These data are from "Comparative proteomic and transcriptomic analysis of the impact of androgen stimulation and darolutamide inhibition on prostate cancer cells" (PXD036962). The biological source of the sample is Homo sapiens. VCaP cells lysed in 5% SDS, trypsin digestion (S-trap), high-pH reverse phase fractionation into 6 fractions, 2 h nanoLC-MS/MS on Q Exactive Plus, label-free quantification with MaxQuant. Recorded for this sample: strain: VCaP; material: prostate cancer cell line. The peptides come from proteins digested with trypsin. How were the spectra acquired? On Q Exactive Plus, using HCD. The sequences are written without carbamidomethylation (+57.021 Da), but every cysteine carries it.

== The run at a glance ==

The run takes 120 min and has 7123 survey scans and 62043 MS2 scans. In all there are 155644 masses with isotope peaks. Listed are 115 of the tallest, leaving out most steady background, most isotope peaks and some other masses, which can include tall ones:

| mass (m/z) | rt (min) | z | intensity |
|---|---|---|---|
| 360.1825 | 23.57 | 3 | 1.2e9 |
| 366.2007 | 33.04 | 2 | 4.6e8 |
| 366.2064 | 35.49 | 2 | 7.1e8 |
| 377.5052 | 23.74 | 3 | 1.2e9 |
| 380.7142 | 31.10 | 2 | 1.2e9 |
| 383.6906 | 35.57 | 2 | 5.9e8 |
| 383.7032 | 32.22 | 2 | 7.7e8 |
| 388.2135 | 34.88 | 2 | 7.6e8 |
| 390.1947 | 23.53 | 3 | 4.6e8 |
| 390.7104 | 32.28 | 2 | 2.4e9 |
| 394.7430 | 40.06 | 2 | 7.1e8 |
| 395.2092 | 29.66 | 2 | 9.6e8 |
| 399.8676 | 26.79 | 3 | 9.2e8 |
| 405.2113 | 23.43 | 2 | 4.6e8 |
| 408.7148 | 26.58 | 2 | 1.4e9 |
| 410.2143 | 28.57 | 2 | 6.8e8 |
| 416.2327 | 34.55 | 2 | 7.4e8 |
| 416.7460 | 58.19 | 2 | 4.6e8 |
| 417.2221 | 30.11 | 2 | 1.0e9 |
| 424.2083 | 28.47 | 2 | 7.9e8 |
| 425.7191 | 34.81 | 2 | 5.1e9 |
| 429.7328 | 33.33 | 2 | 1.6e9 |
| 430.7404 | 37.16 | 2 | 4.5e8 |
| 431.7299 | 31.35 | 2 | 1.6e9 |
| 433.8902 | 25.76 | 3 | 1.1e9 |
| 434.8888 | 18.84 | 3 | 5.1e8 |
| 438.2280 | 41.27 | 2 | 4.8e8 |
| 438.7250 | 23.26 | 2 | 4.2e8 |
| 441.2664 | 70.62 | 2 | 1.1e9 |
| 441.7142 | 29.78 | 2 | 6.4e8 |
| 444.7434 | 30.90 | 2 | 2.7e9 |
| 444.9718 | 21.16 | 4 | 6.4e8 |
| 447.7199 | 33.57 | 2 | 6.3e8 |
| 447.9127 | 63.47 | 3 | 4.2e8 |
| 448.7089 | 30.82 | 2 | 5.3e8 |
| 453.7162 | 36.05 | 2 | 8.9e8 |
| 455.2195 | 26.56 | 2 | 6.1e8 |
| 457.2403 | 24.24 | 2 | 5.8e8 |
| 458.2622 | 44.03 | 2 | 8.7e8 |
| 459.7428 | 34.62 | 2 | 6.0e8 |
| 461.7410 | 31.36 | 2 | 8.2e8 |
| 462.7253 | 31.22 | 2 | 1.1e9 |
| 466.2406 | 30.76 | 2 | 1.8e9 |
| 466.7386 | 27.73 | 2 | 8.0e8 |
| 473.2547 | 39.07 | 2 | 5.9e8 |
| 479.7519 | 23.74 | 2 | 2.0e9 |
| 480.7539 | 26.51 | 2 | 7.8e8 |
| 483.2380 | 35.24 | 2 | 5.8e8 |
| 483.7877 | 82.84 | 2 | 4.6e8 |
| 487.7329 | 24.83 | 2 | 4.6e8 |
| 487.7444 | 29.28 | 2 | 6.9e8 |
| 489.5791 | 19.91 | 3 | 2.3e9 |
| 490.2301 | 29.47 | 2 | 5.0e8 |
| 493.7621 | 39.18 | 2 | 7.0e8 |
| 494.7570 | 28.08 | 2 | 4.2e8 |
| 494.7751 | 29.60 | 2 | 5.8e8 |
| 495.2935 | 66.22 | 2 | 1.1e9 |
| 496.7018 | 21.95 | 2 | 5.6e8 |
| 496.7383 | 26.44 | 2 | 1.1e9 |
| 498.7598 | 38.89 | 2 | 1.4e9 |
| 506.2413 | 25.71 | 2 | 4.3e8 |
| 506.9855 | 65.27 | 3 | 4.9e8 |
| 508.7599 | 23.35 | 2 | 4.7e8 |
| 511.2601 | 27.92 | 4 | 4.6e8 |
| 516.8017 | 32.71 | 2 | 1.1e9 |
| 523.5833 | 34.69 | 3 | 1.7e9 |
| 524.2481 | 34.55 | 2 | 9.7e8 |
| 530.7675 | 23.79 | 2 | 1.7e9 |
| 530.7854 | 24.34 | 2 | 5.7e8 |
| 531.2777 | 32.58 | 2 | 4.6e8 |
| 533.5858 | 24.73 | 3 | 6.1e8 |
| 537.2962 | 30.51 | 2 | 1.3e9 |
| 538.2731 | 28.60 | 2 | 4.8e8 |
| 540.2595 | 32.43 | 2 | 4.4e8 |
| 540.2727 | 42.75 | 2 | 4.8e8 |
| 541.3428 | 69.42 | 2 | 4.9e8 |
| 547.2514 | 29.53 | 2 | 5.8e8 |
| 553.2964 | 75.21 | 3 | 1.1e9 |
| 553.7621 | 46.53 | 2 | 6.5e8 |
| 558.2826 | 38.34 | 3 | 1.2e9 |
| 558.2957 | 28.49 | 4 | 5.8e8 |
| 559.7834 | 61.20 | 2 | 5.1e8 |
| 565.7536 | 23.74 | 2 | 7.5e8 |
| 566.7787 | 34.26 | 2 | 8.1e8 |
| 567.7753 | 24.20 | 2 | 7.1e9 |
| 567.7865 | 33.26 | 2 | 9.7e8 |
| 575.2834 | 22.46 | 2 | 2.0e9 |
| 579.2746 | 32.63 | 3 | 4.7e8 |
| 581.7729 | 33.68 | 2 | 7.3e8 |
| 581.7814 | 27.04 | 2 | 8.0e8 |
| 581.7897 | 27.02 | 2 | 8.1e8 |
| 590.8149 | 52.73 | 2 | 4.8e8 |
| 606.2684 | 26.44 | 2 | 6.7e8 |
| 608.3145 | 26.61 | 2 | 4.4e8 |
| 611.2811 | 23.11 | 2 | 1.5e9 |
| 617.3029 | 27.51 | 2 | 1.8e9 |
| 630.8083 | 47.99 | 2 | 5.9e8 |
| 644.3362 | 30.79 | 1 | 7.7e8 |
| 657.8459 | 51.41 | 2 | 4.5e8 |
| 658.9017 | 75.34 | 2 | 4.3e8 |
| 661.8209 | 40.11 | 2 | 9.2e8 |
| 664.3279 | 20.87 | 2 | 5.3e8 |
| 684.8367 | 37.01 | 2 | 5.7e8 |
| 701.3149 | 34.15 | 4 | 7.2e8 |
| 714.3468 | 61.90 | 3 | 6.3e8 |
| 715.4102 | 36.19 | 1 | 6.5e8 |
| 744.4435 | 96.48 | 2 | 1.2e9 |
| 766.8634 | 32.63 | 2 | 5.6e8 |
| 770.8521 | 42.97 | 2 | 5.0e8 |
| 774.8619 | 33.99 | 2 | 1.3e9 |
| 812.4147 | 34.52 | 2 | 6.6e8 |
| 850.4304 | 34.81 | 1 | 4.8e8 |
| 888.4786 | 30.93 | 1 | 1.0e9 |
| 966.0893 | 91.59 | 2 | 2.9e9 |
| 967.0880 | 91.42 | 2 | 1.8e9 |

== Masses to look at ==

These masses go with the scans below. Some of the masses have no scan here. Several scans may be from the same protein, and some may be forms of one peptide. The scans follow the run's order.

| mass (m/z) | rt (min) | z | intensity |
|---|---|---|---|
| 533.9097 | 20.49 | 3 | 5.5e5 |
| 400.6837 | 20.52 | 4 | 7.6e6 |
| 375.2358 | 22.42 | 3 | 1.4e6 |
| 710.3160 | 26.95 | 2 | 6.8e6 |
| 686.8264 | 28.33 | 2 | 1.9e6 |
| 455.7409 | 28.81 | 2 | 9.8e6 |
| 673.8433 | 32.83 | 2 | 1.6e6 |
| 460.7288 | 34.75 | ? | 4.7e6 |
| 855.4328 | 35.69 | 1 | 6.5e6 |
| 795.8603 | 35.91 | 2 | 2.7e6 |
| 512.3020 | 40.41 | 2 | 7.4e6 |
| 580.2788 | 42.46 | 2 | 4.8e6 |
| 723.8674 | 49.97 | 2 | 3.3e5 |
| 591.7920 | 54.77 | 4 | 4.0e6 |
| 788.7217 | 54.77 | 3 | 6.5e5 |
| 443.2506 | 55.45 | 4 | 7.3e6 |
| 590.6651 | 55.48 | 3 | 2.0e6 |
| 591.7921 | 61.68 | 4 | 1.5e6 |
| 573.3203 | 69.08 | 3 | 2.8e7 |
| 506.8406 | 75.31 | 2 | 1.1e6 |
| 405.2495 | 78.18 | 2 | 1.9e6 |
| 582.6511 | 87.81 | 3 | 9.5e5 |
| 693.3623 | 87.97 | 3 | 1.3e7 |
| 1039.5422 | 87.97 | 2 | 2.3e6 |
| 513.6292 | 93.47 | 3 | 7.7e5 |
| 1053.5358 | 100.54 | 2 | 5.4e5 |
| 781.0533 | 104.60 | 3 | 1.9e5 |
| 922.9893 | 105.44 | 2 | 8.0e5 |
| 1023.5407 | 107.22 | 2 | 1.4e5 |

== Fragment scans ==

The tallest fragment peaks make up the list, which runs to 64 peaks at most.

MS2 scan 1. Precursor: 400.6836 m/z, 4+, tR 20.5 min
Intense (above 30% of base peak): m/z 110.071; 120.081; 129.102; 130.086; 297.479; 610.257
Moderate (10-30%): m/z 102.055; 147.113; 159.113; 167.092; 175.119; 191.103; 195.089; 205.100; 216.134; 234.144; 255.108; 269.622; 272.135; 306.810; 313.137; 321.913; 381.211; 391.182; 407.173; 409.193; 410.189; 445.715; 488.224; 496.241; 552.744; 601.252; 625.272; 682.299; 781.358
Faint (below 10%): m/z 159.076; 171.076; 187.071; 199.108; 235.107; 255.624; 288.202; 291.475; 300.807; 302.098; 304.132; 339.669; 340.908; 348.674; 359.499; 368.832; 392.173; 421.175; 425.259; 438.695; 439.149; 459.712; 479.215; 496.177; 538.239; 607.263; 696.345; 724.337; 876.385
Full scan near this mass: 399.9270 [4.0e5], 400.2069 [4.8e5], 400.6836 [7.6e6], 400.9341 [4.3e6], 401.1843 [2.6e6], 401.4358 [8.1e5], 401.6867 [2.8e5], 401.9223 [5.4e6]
Interpreted peaks: 102.055 -> immonium E, 110.071 -> immonium H, 120.081 -> immonium F, 129.102 -> y1-H2O, 130.086 -> y1-NH3, 147.113 -> y1, 159.076 -> internal GE-CO, 167.092 -> internal GH-CO, 187.071 -> internal GE, 195.089 -> internal GH, 205.100 -> b3++, 216.134 -> y2-H2O, 234.144 -> y2, 235.107 -> internal FS, 255.108 -> b2-NH3, 269.622 -> b4++, 272.135 -> b2, 302.098 -> internal GED, 304.132 -> b5-H2O++, 306.810 -> b8+++, 313.137 -> b5++, 368.832 -> b10+++, 381.211 -> y3, 391.182 -> b7++, 407.173 -> b11+++, 409.193 -> b3, 410.189 -> y7++, 438.695 -> y8++, 459.712 -> b8++, 479.215 -> y4-NH3, 488.224 -> b9++, 496.241 -> y4, 538.239 -> b4, 552.744 -> b10++, 601.252 -> b11-H2O++, 607.263 -> b5-H2O, 610.257 -> b11++, 625.272 -> b5, 682.299 -> y6, 696.345 -> a6, 724.337 -> b6, 781.358 -> b7, 876.385 -> y8
Likeliest peptide: DRHESVGHGEDFSK (0.99)

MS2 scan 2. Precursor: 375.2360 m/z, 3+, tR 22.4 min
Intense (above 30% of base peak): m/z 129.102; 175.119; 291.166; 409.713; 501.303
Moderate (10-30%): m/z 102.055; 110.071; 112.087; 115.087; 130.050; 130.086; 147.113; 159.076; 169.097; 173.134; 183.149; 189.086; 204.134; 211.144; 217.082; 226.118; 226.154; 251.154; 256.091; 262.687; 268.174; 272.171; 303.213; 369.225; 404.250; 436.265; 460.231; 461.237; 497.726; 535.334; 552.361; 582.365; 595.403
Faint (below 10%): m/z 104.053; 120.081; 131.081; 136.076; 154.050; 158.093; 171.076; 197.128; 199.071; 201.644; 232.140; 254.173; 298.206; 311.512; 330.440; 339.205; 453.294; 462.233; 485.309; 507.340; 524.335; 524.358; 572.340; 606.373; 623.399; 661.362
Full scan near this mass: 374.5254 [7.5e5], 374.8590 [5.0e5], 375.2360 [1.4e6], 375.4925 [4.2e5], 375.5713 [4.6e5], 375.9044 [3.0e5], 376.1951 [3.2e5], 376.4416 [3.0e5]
Interpreted peaks: 112.087 -> immonium R-NH3, 129.102 -> y1-H2O, 130.086 -> y1-NH3, 147.113 -> y1, 204.134 -> y2, 251.154 -> y5++, 268.174 -> b2-NH3, 291.166 -> y3, 339.205 -> internal PAVA, 404.250 -> y4, 436.265 -> b4-NH3, 453.294 -> b4, 501.303 -> y5, 535.334 -> b5-NH3, 552.361 -> b5, 572.340 -> y6, 595.403 -> a6, 606.373 -> b6-NH3, 623.399 -> b6
Likeliest peptide: KRPAVAPLSGK (0.99)

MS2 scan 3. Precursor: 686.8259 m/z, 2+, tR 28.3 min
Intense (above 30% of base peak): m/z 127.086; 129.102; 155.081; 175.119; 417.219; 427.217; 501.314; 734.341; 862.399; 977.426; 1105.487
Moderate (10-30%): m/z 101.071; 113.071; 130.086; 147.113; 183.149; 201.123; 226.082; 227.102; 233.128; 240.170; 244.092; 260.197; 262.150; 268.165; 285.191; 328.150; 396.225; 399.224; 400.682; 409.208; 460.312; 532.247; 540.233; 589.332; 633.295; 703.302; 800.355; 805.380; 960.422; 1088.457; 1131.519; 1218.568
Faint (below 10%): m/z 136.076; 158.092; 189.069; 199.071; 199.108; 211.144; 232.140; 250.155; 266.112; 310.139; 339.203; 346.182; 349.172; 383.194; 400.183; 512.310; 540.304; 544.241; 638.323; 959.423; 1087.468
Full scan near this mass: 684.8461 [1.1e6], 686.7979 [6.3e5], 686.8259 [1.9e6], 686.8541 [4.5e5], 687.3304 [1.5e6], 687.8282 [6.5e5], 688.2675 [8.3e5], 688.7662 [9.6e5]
Interpreted peaks: 101.071 -> immonium Q, 127.086 -> a2, 155.081 -> b2, 158.092 -> y1-NH3, 175.119 -> y1, 183.149 -> internal PL-CO, 211.144 -> internal PL, 232.140 -> y2, 240.170 -> a3, 244.092 -> internal QD, 250.155 -> b3-H2O, 268.165 -> b3, 339.203 -> internal PLQ, 346.182 -> y3, 396.225 -> b4, 417.219 -> y4, 532.247 -> y5, 544.241 -> y11-H2O++, 633.295 -> y6, 734.341 -> y7, 805.380 -> y8, 862.399 -> y9, 959.423 -> y10-H2O, 977.426 -> y10, 1087.468 -> y11-H2O, 1088.457 -> y11-NH3, 1105.487 -> y11, 1218.568 -> y12
Likeliest peptide: GPLQDGATTDANGR (0.99)

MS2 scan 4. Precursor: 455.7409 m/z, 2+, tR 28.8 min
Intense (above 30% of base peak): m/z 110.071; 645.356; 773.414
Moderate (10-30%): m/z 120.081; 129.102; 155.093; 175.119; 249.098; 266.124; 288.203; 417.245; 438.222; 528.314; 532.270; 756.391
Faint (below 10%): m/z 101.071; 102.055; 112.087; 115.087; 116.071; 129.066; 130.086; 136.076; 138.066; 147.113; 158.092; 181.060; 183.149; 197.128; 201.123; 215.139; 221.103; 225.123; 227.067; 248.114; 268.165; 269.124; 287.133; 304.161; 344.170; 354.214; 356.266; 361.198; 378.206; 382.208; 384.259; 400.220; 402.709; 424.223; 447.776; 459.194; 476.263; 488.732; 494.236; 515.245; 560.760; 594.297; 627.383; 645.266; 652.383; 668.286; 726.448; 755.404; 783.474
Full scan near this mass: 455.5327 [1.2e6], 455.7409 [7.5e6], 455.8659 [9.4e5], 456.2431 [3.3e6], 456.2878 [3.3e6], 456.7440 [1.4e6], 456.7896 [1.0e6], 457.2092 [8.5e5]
Interpreted peaks: 101.071 -> immonium Q, 102.055 -> immonium E, 110.071 -> immonium H, 112.087 -> immonium R-NH3, 158.092 -> y1-NH3, 175.119 -> y1, 248.114 -> b2-H2O, 249.098 -> b2-NH3, 266.124 -> b2, 287.133 -> y2-NH3, 304.161 -> y2, 361.198 -> b3-H2O, 378.206 -> y6-H2O++, 400.220 -> y3-NH3, 417.245 -> y3, 494.236 -> b4, 515.245 -> y4-NH3, 532.270 -> y4, 645.356 -> y5, 755.404 -> y6-H2O, 756.391 -> y6-NH3, 773.414 -> y6
Likeliest peptide: HQLDLER (0.99)

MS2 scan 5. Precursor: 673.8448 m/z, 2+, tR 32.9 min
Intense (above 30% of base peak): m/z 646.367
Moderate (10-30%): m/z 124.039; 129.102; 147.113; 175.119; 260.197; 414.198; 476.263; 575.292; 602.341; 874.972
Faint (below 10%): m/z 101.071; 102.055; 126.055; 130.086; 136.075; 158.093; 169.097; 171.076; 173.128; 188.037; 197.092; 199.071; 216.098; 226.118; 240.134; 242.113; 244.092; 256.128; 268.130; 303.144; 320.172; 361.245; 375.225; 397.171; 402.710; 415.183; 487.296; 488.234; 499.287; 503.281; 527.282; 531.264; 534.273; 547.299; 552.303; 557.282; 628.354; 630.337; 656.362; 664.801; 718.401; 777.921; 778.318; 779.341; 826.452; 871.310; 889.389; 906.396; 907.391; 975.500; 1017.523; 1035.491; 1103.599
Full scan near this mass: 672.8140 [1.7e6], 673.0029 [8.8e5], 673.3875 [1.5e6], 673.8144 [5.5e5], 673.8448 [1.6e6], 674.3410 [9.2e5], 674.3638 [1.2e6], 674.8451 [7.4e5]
Interpreted peaks: 101.071 -> immonium Q, 102.055 -> immonium E, 129.102 -> y1-H2O, 130.086 -> y1-NH3, 147.113 -> y1, 216.098 -> a2, 244.092 -> b2, 260.197 -> y2, 361.245 -> y3, 552.303 -> y9++, 718.401 -> y6, 975.500 -> y8, 1103.599 -> y9
Likeliest peptide: NEKEQELDTLK (0.99)

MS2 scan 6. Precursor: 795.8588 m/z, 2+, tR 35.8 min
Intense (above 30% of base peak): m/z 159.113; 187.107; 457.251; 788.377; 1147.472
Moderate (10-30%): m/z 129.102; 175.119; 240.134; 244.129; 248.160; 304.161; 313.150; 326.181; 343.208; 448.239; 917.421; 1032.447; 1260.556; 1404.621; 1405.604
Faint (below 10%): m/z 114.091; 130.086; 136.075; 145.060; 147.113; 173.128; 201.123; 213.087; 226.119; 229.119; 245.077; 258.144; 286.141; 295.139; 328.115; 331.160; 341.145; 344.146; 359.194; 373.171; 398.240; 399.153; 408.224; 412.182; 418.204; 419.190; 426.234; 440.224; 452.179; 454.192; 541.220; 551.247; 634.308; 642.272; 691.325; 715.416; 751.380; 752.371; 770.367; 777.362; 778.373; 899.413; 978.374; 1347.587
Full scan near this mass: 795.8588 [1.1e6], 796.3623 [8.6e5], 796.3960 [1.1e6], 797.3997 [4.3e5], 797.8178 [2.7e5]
Interpreted peaks: 129.102 -> y1-H2O, 130.086 -> y1-NH3, 145.060 -> internal GS, 147.113 -> y1, 159.113 -> a2, 173.128 -> internal SL-CO, 187.107 -> b2, 201.123 -> internal SL, 226.119 -> b3-H2O, 229.119 -> internal LD, 240.134 -> internal GSL-H2O, 244.129 -> b3, 245.077 -> internal DE, 248.160 -> y2, 258.144 -> internal GSL, 313.150 -> b4-H2O, 331.160 -> b4, 341.145 -> internal EPGG, 344.146 -> internal LDD, 359.194 -> y3-H2O, 373.171 -> internal GSLD, 399.153 -> internal DEPG, 412.182 -> internal PGGEA, 426.234 -> b5-H2O, 448.239 -> y4, 541.220 -> internal PGGEAE, 634.308 -> y6, 691.325 -> y7, 770.367 -> y8-H2O, 788.377 -> y8, 899.413 -> y9-H2O, 917.421 -> y9, 1032.447 -> y10, 1147.472 -> y11, 1260.556 -> y12, 1347.587 -> y13, 1404.621 -> y14
Likeliest peptide: SVGSLDDEPGGEAETK (0.99)

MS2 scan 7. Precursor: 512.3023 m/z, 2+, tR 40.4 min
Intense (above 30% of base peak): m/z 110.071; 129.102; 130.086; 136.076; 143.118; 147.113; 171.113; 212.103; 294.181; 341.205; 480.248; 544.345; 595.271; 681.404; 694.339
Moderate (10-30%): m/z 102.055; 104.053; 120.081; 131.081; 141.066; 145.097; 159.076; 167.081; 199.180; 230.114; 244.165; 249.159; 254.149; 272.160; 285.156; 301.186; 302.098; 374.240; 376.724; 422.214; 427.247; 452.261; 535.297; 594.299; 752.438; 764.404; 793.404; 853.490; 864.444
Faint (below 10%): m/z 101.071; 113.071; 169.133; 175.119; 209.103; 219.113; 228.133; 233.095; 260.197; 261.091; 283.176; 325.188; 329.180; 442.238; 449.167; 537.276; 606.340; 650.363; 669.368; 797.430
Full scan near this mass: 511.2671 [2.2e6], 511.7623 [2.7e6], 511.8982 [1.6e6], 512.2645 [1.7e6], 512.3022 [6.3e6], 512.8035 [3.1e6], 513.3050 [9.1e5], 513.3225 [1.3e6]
Interpreted peaks: 110.071 -> immonium H, 129.102 -> y1-H2O, 130.086 -> y1-NH3, 143.118 -> a2, 147.113 -> y1, 171.113 -> b2, 209.103 -> internal AH, 228.133 -> internal IN, 244.165 -> a3, 254.149 -> b3-H2O, 260.197 -> y2, 272.160 -> b3, 285.156 -> internal GIN, 325.188 -> b4-H2O, 341.205 -> y6++, 374.240 -> y3, 376.724 -> y7++, 422.214 -> internal HGIN, 427.247 -> y8++, 537.276 -> b6, 544.345 -> y5, 650.363 -> b7, 681.404 -> y6, 752.438 -> y7, 764.404 -> b8, 853.490 -> y8
Likeliest peptide: GLTAHGINIK (0.99)

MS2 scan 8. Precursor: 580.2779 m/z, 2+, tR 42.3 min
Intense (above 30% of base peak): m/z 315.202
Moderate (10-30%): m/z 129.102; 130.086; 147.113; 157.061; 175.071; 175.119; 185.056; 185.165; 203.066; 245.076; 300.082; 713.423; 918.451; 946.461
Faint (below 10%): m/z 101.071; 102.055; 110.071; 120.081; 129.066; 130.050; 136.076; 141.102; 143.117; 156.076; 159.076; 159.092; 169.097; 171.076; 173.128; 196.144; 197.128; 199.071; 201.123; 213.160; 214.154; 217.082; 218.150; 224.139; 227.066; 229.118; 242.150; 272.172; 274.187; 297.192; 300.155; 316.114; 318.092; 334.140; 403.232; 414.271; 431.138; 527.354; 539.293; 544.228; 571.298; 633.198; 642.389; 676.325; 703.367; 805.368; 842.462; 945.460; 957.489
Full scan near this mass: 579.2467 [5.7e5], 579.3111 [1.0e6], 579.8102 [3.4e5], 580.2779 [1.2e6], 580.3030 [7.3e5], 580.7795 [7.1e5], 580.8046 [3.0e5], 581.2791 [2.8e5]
Interpreted peaks: 102.055 -> immonium E, 129.102 -> y1-H2O, 130.086 -> y1-NH3, 141.102 -> internal PA-CO, 147.113 -> y1, 169.097 -> internal PA, 175.071 -> a2, 185.056 -> b2-H2O, 185.165 -> internal LV-CO, 197.128 -> internal VP, 201.123 -> y2-NH3, 203.066 -> b2, 213.160 -> internal LV, 217.082 -> internal DE-CO, 218.150 -> y2, 227.066 -> internal DE-H2O, 229.118 -> internal DL, 245.076 -> internal DE, 297.192 -> y3-H2O, 300.082 -> b3-H2O, 300.155 -> internal ADL, 315.202 -> y3, 316.114 -> internal DEA, 318.092 -> b3, 414.271 -> y4, 431.138 -> internal DEAD, 527.354 -> y5, 633.198 -> b6, 713.423 -> y7, 842.462 -> y8, 957.489 -> y9
Likeliest peptide: N[+0.9840]SDEADLVPAK (0.98)

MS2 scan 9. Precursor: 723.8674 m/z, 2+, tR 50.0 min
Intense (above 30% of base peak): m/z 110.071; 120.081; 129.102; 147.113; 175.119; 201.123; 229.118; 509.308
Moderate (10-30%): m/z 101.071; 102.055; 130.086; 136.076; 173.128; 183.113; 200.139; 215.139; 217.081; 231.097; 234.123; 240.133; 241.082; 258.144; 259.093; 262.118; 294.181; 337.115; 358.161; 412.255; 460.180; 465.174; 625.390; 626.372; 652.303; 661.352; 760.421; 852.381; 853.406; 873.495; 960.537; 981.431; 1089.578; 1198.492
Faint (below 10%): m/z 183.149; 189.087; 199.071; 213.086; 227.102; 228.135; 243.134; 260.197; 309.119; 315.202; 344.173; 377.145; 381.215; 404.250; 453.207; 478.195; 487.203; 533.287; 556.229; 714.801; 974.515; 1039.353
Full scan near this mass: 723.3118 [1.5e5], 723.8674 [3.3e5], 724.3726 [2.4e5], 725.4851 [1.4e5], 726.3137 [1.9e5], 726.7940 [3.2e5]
Interpreted peaks: 101.071 -> immonium Q, 102.055 -> immonium E, 129.102 -> y1-H2O, 130.086 -> y1-NH3, 147.113 -> y1, 201.123 -> a2, 229.118 -> b2, 358.161 -> b3, 404.250 -> y3, 487.203 -> b4, 533.287 -> y4, 556.229 -> b5-H2O, 661.352 -> y5, 760.421 -> y6, 873.495 -> y7, 960.537 -> y8, 1089.578 -> y9
Likeliest peptide: DLEESIVQEEKK (0.99)

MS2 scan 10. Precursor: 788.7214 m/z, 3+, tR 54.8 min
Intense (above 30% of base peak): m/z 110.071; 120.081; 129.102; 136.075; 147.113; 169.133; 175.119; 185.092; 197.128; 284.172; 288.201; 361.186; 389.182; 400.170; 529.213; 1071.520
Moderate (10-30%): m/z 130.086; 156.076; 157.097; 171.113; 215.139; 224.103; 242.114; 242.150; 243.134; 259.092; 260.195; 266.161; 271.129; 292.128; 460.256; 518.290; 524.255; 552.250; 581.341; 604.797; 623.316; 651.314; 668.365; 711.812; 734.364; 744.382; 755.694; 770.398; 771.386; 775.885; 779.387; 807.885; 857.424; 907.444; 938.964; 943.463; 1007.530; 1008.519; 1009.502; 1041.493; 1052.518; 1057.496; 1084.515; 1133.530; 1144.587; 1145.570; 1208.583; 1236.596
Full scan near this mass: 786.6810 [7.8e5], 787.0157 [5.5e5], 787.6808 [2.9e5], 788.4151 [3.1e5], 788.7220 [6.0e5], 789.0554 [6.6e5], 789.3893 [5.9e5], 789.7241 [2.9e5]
Interpreted peaks: 110.071 -> immonium H, 120.081 -> immonium F, 129.102 -> y1-H2O, 130.086 -> y1-NH3, 136.075 -> immonium Y, 147.113 -> y1, 157.097 -> internal VG, 169.133 -> a2, 185.092 -> internal PS, 197.128 -> b2, 224.103 -> internal PSG-H2O, 242.114 -> internal PSG, 266.161 -> y2-H2O, 284.172 -> y2, 292.128 -> internal SGF, 389.182 -> internal PSGF, 581.341 -> y5, 604.797 -> y11++, 623.316 -> a6, 651.314 -> b6, 668.365 -> y6, 755.694 -> y21+++, 775.885 -> y15-CH4SO++, 779.387 -> y14++, 807.885 -> y15++, 857.424 -> y16++, 938.964 -> y17++, 943.463 -> y8, 1007.530 -> y10-CH4SO, 1052.518 -> y20-CH4SO++, 1057.496 -> b10, 1071.520 -> y10, 1084.515 -> y20++, 1144.587 -> y11-CH4SO, 1208.583 -> y11
Likeliest peptide: VPSGFYVGSYVHGAM[+15.9949]QSPSLHK (0.99)

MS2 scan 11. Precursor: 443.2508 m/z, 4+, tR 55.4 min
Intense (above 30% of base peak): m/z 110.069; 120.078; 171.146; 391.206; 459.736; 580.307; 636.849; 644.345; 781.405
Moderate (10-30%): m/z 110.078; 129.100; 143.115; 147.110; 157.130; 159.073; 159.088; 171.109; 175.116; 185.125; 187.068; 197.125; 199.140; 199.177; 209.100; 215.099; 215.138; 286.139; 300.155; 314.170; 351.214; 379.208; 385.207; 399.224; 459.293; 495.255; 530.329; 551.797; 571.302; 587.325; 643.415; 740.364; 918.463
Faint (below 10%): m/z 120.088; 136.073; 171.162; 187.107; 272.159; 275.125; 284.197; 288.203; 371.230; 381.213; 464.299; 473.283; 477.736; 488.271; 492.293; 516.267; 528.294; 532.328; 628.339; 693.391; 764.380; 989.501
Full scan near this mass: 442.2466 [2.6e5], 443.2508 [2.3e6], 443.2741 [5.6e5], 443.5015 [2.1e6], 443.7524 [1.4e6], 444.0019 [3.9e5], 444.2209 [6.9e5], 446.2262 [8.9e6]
Interpreted peaks: 110.069 -> immonium H, 275.125 -> internal HH, 284.197 -> internal ILG, 286.139 -> internal VDA, 288.203 -> y2, 300.155 -> internal DAI, 314.170 -> b3, 379.208 -> internal GLAH, 385.207 -> b4, 391.206 -> y7++, 399.224 -> internal VDAI, 459.736 -> y8++, 473.283 -> y4, 495.255 -> y9++, 551.797 -> y10++, 580.307 -> y11++, 587.325 -> y5, 628.339 -> y12-NH3++, 636.849 -> y12++, 644.345 -> y6, 693.391 -> y13++, 764.380 -> y7-NH3, 781.405 -> y7, 918.463 -> y8, 989.501 -> y9
Likeliest peptide: VVDAILGLAHHGNGQLR (0.99)

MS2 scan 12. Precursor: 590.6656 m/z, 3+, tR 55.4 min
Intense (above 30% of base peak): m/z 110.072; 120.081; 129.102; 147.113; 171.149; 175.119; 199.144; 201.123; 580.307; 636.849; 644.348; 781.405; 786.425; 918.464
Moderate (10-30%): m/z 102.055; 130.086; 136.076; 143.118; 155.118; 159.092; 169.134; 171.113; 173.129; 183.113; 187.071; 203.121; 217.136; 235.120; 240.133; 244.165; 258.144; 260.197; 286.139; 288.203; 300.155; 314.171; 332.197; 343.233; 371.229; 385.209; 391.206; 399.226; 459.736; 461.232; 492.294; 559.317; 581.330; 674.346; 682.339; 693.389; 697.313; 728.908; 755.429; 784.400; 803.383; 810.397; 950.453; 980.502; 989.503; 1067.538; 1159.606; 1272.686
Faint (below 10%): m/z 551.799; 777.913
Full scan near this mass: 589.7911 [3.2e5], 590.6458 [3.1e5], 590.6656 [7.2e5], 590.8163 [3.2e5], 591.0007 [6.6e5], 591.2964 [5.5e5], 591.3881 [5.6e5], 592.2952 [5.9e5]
The same neutral mass as scan 11, in a different charge state and at about the same time. Shared peaks include scan 11's y7++, y8, y8++, y9, y10++, y11++, y12++ and y13++.
Interpreted peaks: 110.072 -> immonium H, 143.118 -> internal LG-CO, 171.113 -> internal LG, 171.149 -> a2, 175.119 -> y1, 187.071 -> internal DA, 199.144 -> b2, 286.139 -> internal VDA, 288.203 -> y2, 300.155 -> internal DAI, 314.171 -> b3, 385.209 -> b4, 391.206 -> y7++, 399.226 -> internal VDAI, 459.736 -> y8++, 551.799 -> y10++, 580.307 -> y11++, 636.849 -> y12++, 644.348 -> y6, 693.389 -> y13++, 728.908 -> y14++, 777.913 -> y15-NH3++, 781.405 -> y7, 786.425 -> y15++, 918.464 -> y8, 989.503 -> y9, 1159.606 -> y11, 1272.686 -> y12
Likeliest peptide: VVDAILGLAHHGNGQLR (0.99)

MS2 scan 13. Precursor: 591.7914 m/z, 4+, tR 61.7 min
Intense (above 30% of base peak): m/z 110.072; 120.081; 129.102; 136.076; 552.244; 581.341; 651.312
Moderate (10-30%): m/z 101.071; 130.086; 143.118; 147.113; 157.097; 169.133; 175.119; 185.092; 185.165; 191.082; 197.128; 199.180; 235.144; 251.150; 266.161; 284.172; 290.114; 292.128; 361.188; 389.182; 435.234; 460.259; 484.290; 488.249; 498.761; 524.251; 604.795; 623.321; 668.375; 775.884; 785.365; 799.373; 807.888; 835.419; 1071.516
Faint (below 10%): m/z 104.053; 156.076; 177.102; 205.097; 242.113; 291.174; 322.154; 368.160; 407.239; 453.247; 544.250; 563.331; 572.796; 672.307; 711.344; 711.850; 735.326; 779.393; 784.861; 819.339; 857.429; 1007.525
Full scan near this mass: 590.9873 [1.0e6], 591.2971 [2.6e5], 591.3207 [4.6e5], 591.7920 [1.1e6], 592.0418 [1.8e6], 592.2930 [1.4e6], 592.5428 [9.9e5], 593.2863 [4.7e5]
Same neutral mass as scan 10, at another charge, but 7 min later. Shared peaks include that scan's y1, y2, y5, y6, y10, y11++, y15++ and y16++.
Interpreted peaks: 101.071 -> immonium Q, 104.053 -> immonium M, 110.072 -> immonium H, 120.081 -> immonium F, 129.102 -> y1-H2O, 130.086 -> y1-NH3, 136.076 -> immonium Y, 147.113 -> y1, 157.097 -> internal VG, 169.133 -> a2, 177.102 -> internal GF-CO, 185.092 -> internal PS, 197.128 -> b2, 205.097 -> internal GF, 242.113 -> internal PSG, 251.150 -> internal LH, 266.161 -> y2-H2O, 284.172 -> y2, 291.174 -> y5++, 292.128 -> internal SGF, 368.160 -> internal GFY, 389.182 -> internal PSGF, 435.234 -> internal PSLH, 484.290 -> y4, 488.249 -> b5, 552.244 -> internal PSGFY, 563.331 -> y5-H2O, 572.796 -> y11-CH4SO++, 581.341 -> y5, 604.795 -> y11++, 623.321 -> a6, 651.312 -> b6, 668.375 -> y6, 711.344 -> b14++, 711.850 -> b14++ M+1, 775.884 -> y15-CH4SO++, 784.861 -> b15++, 785.365 -> b15++ M+1, 799.373 -> y15-NH3++, 807.888 -> y15++, 857.429 -> y16++, 1007.525 -> y10-CH4SO, 1071.516 -> y10
Likeliest peptide: VPSGFYVGSYVHGAM[+15.9949]QSPSLHK (0.99)

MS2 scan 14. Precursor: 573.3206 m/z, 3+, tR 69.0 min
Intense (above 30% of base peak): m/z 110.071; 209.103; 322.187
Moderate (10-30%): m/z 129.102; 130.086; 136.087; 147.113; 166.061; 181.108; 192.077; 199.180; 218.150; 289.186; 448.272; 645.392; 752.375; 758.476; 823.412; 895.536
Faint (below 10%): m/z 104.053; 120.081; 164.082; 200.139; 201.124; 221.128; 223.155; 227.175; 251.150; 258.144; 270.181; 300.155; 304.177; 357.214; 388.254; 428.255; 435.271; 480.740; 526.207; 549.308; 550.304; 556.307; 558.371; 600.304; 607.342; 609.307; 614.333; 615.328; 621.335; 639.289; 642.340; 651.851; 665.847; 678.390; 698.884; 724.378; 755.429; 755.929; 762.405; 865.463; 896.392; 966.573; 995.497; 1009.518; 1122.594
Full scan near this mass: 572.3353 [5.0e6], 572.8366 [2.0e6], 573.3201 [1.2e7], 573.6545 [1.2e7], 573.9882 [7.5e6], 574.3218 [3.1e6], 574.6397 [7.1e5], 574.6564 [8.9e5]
Interpreted peaks: 104.053 -> immonium M, 110.071 -> immonium H, 129.102 -> y1-H2O, 130.086 -> y1-NH3, 147.113 -> y1, 181.108 -> a2, 199.180 -> internal LL-CO, 200.139 -> y2-H2O, 201.124 -> y2-NH3, 209.103 -> b2, 218.150 -> y2, 223.155 -> internal HL-CO, 227.175 -> internal LL, 251.150 -> internal HL, 258.144 -> internal ISG, 270.181 -> internal GLV, 289.186 -> y3, 300.155 -> internal LAD, 304.177 -> b3-H2O, 322.187 -> b3, 357.214 -> internal SGLV, 388.254 -> y4, 435.271 -> b4, 448.272 -> y9++, 480.740 -> b9++, 549.308 -> y11++, 600.304 -> b12-H2O++, 609.307 -> b12++, 621.335 -> b6, 642.340 -> y13++, 645.392 -> y7, 665.847 -> b13++, 698.884 -> y14++, 724.378 -> a7, 752.375 -> b7, 755.429 -> y15++, 755.929 -> y15++ M+1, 758.476 -> y8, 823.412 -> b8, 895.536 -> y9, 966.573 -> y10
Likeliest peptide: AHLLADMAHISGLVAAK (0.99)

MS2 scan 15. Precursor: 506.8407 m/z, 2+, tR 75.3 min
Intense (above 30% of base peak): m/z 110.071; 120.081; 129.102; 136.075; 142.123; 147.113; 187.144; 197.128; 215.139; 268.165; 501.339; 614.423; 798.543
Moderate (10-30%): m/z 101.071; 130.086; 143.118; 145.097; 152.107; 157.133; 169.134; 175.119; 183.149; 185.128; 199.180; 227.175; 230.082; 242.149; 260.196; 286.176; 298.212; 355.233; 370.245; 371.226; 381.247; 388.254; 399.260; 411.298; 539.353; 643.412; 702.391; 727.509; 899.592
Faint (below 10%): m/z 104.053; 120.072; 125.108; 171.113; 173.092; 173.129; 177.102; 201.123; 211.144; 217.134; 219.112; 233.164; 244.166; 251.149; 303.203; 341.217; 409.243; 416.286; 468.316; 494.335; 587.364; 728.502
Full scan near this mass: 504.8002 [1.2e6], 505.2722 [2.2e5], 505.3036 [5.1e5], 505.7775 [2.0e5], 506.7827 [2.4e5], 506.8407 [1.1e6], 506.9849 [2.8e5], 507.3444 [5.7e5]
Interpreted peaks: 101.071 -> immonium Q, 129.102 -> y1-H2O, 130.086 -> y1-NH3, 145.097 -> internal TA-CO, 147.113 -> y1, 157.133 -> internal AI-CO, 173.092 -> internal TA, 185.128 -> internal AI, 187.144 -> a2, 197.128 -> b2-H2O, 199.180 -> internal IL-CO, 215.139 -> b2, 227.175 -> internal IL, 242.149 -> internal LQ, 260.196 -> y2, 268.165 -> b3-H2O, 286.176 -> b3, 298.212 -> internal AIL, 355.233 -> internal LLQ, 370.245 -> y3-H2O, 371.226 -> y3-NH3, 381.247 -> b4-H2O, 388.254 -> y3, 399.260 -> b4, 411.298 -> internal AILL, 468.316 -> internal ILLQ, 494.335 -> b5-H2O, 501.339 -> y4, 614.423 -> y5, 727.509 -> y6, 798.543 -> y7, 899.592 -> y8
Likeliest peptide: LTAILLQIK (0.99)

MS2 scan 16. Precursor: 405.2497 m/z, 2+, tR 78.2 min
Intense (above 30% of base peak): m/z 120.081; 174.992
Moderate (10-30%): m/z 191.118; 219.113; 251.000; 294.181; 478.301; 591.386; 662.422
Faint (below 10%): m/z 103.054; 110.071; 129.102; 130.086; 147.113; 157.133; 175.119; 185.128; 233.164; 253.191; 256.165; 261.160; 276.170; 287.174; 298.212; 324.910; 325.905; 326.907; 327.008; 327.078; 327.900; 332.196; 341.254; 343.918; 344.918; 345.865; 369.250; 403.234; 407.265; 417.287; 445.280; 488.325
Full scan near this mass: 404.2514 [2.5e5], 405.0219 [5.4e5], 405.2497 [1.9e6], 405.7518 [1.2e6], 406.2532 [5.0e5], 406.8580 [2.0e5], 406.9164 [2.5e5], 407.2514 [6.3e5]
Interpreted peaks: 120.081 -> immonium F, 129.102 -> y1-H2O, 130.086 -> y1-NH3, 147.113 -> y1, 157.133 -> internal AL-CO, 185.128 -> internal AL, 191.118 -> a2, 219.113 -> b2, 233.164 -> internal LF-CO, 256.165 -> internal ALA, 261.160 -> internal LF, 276.170 -> y2-H2O, 294.181 -> y2, 298.212 -> internal LAL, 332.196 -> b3, 369.250 -> internal ALAL, 403.234 -> b4, 407.265 -> y3, 445.280 -> internal LALF, 478.301 -> y4, 591.386 -> y5, 662.422 -> y6
Likeliest peptide: FALALFK (0.99)

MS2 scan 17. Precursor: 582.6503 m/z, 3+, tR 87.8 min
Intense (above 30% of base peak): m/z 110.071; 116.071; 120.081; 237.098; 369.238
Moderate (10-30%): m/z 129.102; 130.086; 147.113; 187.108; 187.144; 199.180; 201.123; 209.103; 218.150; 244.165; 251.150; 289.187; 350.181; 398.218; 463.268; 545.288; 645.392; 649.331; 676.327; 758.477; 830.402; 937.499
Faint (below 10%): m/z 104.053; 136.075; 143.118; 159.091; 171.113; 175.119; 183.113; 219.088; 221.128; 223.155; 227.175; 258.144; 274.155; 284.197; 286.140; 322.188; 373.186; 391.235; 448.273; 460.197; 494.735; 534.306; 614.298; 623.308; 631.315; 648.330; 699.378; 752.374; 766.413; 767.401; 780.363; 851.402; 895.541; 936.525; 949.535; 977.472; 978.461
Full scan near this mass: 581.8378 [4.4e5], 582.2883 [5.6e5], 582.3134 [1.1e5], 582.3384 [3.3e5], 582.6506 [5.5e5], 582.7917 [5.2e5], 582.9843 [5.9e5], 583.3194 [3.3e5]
Relative to scan 14, this peptide measures about 27.99 Da heavier. Shared peaks include scan 14's y1, y2, y3, y7, y8, y9 and y9++. Shifted by that mass: scan 14's b2 to 237.098, b3 to 350.181, b4 to 463.268, b6 to 649.331, b7 to 780.363.
Interpreted peaks: 104.053 -> immonium M, 110.071 -> immonium H, 129.102 -> y1-H2O, 130.086 -> y1-NH3, 143.118 -> internal GL-CO, 147.113 -> y1, 171.113 -> internal GL, 199.180 -> internal LL-CO, 201.123 -> y2-NH3, 209.103 -> a2, 218.150 -> y2, 219.088 -> b2-H2O, 223.155 -> internal HL-CO, 227.175 -> internal LL, 237.098 -> b2, 251.150 -> internal HL, 258.144 -> internal ISG, 284.197 -> internal LVA, 289.187 -> y3, 322.188 -> a3, 350.181 -> b3, 448.273 -> y9++, 463.268 -> b4, 494.735 -> b9++, 534.306 -> b5, 614.298 -> b12-H2O++, 623.308 -> b12++, 631.315 -> b6-H2O, 645.392 -> y7, 649.331 -> b6, 752.374 -> a7, 758.477 -> y8, 780.363 -> b7, 851.402 -> b8, 895.541 -> y9, 949.535 -> y10-NH3
Likeliest peptide: [+27.9949]-AHLLADMAHISGLVAAK (0.85)

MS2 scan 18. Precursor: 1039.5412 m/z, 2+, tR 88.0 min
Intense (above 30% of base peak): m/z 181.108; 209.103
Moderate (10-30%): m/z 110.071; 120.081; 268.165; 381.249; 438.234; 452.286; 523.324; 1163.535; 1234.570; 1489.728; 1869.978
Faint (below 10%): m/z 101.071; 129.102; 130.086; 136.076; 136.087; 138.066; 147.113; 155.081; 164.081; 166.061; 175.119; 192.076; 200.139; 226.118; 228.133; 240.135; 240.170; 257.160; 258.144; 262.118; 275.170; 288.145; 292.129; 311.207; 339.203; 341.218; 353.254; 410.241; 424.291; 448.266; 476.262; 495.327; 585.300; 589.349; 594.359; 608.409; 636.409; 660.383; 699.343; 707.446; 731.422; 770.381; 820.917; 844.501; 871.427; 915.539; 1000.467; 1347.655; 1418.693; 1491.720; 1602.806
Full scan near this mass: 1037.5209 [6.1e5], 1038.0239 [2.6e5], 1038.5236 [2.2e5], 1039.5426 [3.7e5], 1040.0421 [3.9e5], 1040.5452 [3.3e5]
Interpreted peaks: 101.071 -> immonium Q, 110.071 -> immonium H, 120.081 -> immonium F, 129.102 -> y1-H2O, 130.086 -> y1-NH3, 136.076 -> immonium Y, 147.113 -> y1, 155.081 -> internal PG, 181.108 -> a2, 209.103 -> b2, 226.118 -> internal APG, 257.160 -> y2-H2O, 258.144 -> y2-NH3, 262.118 -> internal NF, 268.165 -> internal PGL, 275.170 -> y2, 288.145 -> b3-H2O, 292.129 -> internal YQ, 339.203 -> internal APGL, 381.249 -> internal PGLI, 438.234 -> y3, 448.266 -> a5, 452.286 -> internal PGLIA, 476.262 -> b5, 523.324 -> internal PGLIAA, 585.300 -> y4, 589.349 -> b6, 660.383 -> b7, 699.343 -> y5, 731.422 -> b8, 770.381 -> y6, 820.917 -> b16++, 844.501 -> b9, 871.427 -> y7, 915.539 -> b10, 1000.467 -> y8, 1163.535 -> y9, 1234.570 -> y10, 1347.655 -> y11, 1418.693 -> y12, 1489.728 -> y13, 1602.806 -> y14, 1869.978 -> y17
Likeliest peptide: HAPGLIAALAYETANFYQK (0.99)

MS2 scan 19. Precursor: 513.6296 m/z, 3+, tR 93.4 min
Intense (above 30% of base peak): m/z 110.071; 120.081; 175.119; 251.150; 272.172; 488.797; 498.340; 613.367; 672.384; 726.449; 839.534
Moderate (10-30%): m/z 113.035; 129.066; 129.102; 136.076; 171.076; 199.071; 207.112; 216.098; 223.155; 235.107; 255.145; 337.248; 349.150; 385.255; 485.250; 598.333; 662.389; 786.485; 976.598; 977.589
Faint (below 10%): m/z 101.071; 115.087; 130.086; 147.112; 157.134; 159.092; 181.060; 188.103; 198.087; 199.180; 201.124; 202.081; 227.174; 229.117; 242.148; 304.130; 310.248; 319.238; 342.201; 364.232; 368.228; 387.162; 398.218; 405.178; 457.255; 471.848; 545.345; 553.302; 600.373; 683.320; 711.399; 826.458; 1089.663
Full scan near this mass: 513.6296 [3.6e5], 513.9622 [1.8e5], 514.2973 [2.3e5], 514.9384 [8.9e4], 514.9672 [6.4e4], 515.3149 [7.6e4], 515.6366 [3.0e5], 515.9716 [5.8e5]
Interpreted peaks: 110.071 -> immonium H, 120.081 -> immonium F, 175.119 -> y1, 188.103 -> a2, 198.087 -> b2-H2O, 199.071 -> b2-NH3, 199.180 -> internal IL-CO, 201.124 -> internal LD-CO, 202.081 -> internal NS, 207.112 -> internal SF-CO, 216.098 -> b2, 223.155 -> internal LH-CO, 227.174 -> internal IL, 229.117 -> internal LD, 235.107 -> internal SF, 251.150 -> internal LH, 255.145 -> y2-NH3, 272.172 -> y2, 342.201 -> internal ILD, 349.150 -> internal NSF, 364.232 -> internal LHI, 368.228 -> y3-NH3, 385.255 -> y3, 398.218 -> internal FLH, 485.250 -> internal SFLH, 488.797 -> y8++, 498.340 -> y4, 545.345 -> y9++, 613.367 -> y5, 662.389 -> y11++, 683.320 -> b6-NH3, 726.449 -> y6, 839.534 -> y7, 976.598 -> y8
Likeliest peptide: TNSFLHILDILPR (0.99)

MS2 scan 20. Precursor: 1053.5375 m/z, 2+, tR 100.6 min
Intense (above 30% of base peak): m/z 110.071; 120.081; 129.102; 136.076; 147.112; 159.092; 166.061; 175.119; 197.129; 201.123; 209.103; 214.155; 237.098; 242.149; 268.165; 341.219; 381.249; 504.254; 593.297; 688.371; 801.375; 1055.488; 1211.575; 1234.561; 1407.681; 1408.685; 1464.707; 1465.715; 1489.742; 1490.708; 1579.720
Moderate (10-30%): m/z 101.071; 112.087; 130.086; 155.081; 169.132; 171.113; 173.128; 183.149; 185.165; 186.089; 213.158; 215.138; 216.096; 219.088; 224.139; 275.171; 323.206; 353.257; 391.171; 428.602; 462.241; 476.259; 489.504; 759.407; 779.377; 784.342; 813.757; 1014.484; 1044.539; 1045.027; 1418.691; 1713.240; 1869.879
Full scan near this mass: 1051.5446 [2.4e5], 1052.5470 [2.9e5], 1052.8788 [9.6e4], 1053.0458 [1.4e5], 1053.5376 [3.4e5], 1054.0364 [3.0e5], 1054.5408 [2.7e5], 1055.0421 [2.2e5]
Against scan 18, this peptide measures about 27.99 Da heavier. Shared peaks include scan 18's y1, y2, y10, y12 and y13. Moved by the same mass: that scan's b2 to 237.098, b5 to 504.254, b7 to 688.371, b8 to 759.407.
Interpreted peaks: 101.071 -> immonium Q, 110.071 -> immonium H, 120.081 -> immonium F, 129.102 -> y1-H2O, 130.086 -> y1-NH3, 136.076 -> immonium Y, 147.112 -> y1, 166.061 -> b1, 209.103 -> a2, 219.088 -> b2-H2O, 237.098 -> b2, 268.165 -> internal PGL, 275.171 -> y2, 381.249 -> internal PGLI, 391.171 -> b4, 476.259 -> a5, 504.254 -> b5, 688.371 -> b7, 759.407 -> b8, 1044.539 -> precursor-H2O++, 1045.027 -> precursor-NH3++, 1234.561 -> y10, 1418.691 -> y12, 1489.742 -> y13
Likeliest peptide: [+27.9949]-HAPGLIAALAYETANFYQK (0.80) / QIVWNGPVGVFEWEAFAR as its M+1 isotope (0.05)
More than one sequence is compatible with the scan.

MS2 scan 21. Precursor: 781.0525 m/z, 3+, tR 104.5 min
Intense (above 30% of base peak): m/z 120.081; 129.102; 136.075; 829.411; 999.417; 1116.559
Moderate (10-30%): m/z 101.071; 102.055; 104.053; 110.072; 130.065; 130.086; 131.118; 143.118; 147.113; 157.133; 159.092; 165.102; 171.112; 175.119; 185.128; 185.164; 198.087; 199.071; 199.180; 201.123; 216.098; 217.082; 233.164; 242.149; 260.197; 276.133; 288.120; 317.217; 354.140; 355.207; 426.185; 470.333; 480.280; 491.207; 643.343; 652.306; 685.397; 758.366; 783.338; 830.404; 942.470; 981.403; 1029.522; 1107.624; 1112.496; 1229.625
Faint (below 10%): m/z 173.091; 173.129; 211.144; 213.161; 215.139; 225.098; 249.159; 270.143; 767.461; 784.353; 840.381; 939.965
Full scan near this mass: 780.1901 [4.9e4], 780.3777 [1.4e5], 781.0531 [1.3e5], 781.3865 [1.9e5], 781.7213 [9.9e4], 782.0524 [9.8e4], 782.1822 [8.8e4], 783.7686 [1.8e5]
Interpreted peaks: 101.071 -> immonium Q, 102.055 -> immonium E, 104.053 -> immonium M, 110.072 -> immonium H, 129.102 -> y1-H2O, 130.086 -> y1-NH3, 136.075 -> immonium Y, 143.118 -> internal GI-CO, 147.113 -> y1, 157.133 -> internal IA-CO, 171.112 -> internal GI, 173.129 -> internal IS-CO, 185.128 -> internal IA, 199.071 -> internal SE-H2O, 201.123 -> internal IS, 217.082 -> internal SE, 225.098 -> b2, 260.197 -> y2, 317.217 -> y3, 354.140 -> b3, 480.280 -> y4, 491.207 -> b9-H2O++, 643.343 -> y5, 652.306 -> b6, 758.366 -> y6, 783.338 -> b7, 829.411 -> y7, 981.403 -> b9-H2O, 999.417 -> b9, 1029.522 -> y9, 1112.496 -> b10, 1116.559 -> y10, 1229.625 -> y11
Likeliest peptide: SHEVQAMSELISSIADYYGIK (0.99)

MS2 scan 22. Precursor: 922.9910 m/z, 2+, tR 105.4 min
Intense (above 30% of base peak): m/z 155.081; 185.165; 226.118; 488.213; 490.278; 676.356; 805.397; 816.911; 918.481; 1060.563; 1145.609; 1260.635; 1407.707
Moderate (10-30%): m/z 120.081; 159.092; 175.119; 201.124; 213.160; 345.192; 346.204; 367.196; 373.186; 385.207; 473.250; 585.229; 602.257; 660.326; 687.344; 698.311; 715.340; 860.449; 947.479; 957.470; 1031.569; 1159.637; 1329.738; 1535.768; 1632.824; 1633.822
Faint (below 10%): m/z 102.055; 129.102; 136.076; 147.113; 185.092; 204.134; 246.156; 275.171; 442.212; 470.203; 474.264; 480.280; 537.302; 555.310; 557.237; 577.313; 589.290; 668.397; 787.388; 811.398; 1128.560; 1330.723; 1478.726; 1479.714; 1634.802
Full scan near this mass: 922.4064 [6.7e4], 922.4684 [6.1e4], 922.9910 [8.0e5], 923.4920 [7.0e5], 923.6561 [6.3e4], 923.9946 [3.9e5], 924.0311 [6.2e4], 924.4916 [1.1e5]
Interpreted peaks: 102.055 -> immonium E, 120.081 -> immonium F, 155.081 -> internal PG, 159.092 -> immonium W, 175.119 -> y1, 185.165 -> a2, 213.160 -> b2, 226.118 -> internal PGA, 246.156 -> y2, 373.186 -> internal PGAF, 473.250 -> y4-NH3, 488.213 -> internal PGAFD, 490.278 -> y4, 602.257 -> internal PGAFDN, 676.356 -> y5, 787.388 -> y6-H2O, 805.397 -> y6, 816.911 -> y14++, 918.481 -> y7, 1031.569 -> y8, 1145.609 -> y9, 1260.635 -> y10, 1407.707 -> y11, 1535.768 -> y13, 1632.824 -> y14, 1633.822 -> y14 M+1
Likeliest peptide: VLPGAFDNLLEWPFAR (0.99)

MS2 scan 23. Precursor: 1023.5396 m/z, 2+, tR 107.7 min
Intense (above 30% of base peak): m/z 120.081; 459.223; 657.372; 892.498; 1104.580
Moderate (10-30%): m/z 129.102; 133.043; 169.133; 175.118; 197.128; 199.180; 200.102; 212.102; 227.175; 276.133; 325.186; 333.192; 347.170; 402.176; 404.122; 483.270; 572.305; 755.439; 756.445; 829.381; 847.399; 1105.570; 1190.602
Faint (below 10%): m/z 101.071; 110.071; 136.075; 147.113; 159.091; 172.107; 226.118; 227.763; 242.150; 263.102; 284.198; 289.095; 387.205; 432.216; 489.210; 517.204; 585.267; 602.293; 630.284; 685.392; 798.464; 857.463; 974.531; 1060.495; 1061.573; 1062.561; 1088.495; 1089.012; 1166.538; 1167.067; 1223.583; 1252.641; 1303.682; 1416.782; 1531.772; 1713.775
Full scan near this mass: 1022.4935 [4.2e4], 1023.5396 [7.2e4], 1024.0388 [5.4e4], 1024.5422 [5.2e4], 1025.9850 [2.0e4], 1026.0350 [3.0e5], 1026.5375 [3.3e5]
Interpreted peaks: 120.081 -> immonium F, 129.102 -> y1-H2O, 133.043 -> immonium C(cam), 147.113 -> y1, 159.091 -> immonium W, 199.180 -> a2, 227.175 -> b2, 289.095 -> internal CGA, 325.186 -> internal PNL, 333.192 -> y2, 387.205 -> b3, 402.176 -> internal LCGA, 404.122 -> internal CGAD, 602.293 -> a6, 630.284 -> b6, 657.372 -> y5, 756.445 -> y6, 974.531 -> y8, 1061.573 -> y9, 1190.602 -> y10, 1303.682 -> y11, 1416.782 -> y12
Likeliest peptide: LLCGADLLESFAVPNLWK (0.99)

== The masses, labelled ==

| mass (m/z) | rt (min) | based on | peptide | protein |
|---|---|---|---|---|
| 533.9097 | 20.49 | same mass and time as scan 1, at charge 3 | DRHESVGHGEDFSK | MED1 |
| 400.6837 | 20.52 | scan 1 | DRHESVGHGEDFSK | MED1 |
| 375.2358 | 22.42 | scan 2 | KRPAVAPLSGK | MICAL3 |
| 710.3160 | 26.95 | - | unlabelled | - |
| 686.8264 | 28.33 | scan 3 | GPLQDGATTDANGR | MICAL3 |
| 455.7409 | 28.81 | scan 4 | HQLDLER | CAPN7 |
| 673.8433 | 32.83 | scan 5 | NEKEQELDTLK | TOP2A |
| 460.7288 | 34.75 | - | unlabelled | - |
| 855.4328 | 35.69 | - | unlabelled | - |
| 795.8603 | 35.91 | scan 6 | SVGSLDDEPGGEAETK | TSFM |
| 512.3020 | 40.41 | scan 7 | GLTAHGINIK | CARS2 |
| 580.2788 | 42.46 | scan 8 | N[+0.9840]SDEADLVPAK | CBX1 |
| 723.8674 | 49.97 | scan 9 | DLEESIVQEEKK | TBC1D2B |
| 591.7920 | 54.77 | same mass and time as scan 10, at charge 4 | VPSGFYVGSYVHGAM[+15.9949]QSPSLHK | TSFM |
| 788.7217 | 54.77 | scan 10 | VPSGFYVGSYVHGAM[+15.9949]QSPSLHK | TSFM |
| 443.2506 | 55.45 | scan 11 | VVDAILGLAHHGNGQLR | CARS2 |
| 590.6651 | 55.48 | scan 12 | VVDAILGLAHHGNGQLR | CARS2 |
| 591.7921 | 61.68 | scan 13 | VPSGFYVGSYVHGAM[+15.9949]QSPSLHK | TSFM |
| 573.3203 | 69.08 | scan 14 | AHLLADMAHISGLVAAK | SHMT2 |
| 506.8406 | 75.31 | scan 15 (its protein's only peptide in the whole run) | LTAILLQIK | LIN9 (rests on one peptide) |
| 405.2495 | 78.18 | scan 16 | FALALFK | TBC1D2B |
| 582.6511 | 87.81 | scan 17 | [+27.9949]-AHLLADMAHISGLVAAK | SHMT2 |
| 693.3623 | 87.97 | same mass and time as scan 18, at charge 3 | HAPGLIAALAYETANFYQK | BROX |
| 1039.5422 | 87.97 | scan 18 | HAPGLIAALAYETANFYQK | BROX |
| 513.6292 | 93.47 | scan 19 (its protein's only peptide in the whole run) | TNSFLHILDILPR | TRDMT1 (rests on one peptide) |
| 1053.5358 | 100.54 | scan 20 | [+27.9949]-HAPGLIAALAYETANFYQK (uncertain) | BROX, if the peptide is right |
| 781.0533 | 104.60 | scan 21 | SHEVQAMSELISSIADYYGIK | METTL25 |
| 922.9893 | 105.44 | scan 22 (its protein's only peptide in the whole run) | VLPGAFDNLLEWPFAR | TRAF4 (rests on one peptide) |
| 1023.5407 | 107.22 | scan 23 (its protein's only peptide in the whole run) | LLCGADLLESFAVPNLWK | NMNAT1 (rests on one peptide) |

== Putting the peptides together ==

- Scans 2 and 3: 2 peptides of [F-actin]-monooxygenase MICAL3 (MICAL3, Q7RTP6). These scans cover residues 829-839 and 843-856 of its 2002 residues.
- Scans 6, 10 and 13: 2 peptides of Elongation factor Ts, mitochondrial (TSFM, P43897). These scans cover residues 207-228 and 267-282 of its 325 residues.
- Scans 7, 11 and 12: 2 peptides of Probable cysteine--tRNA ligase, mitochondrial (CARS2, Q9HA77). These scans cover residues 419-435 and 532-541 of its 564 residues.
- Scans 9 and 16: 2 peptides of TBC1 domain family member 2B (TBC1D2B, Q9UPU7). These scans cover residues 263-274 and 863-869 of its 963 residues.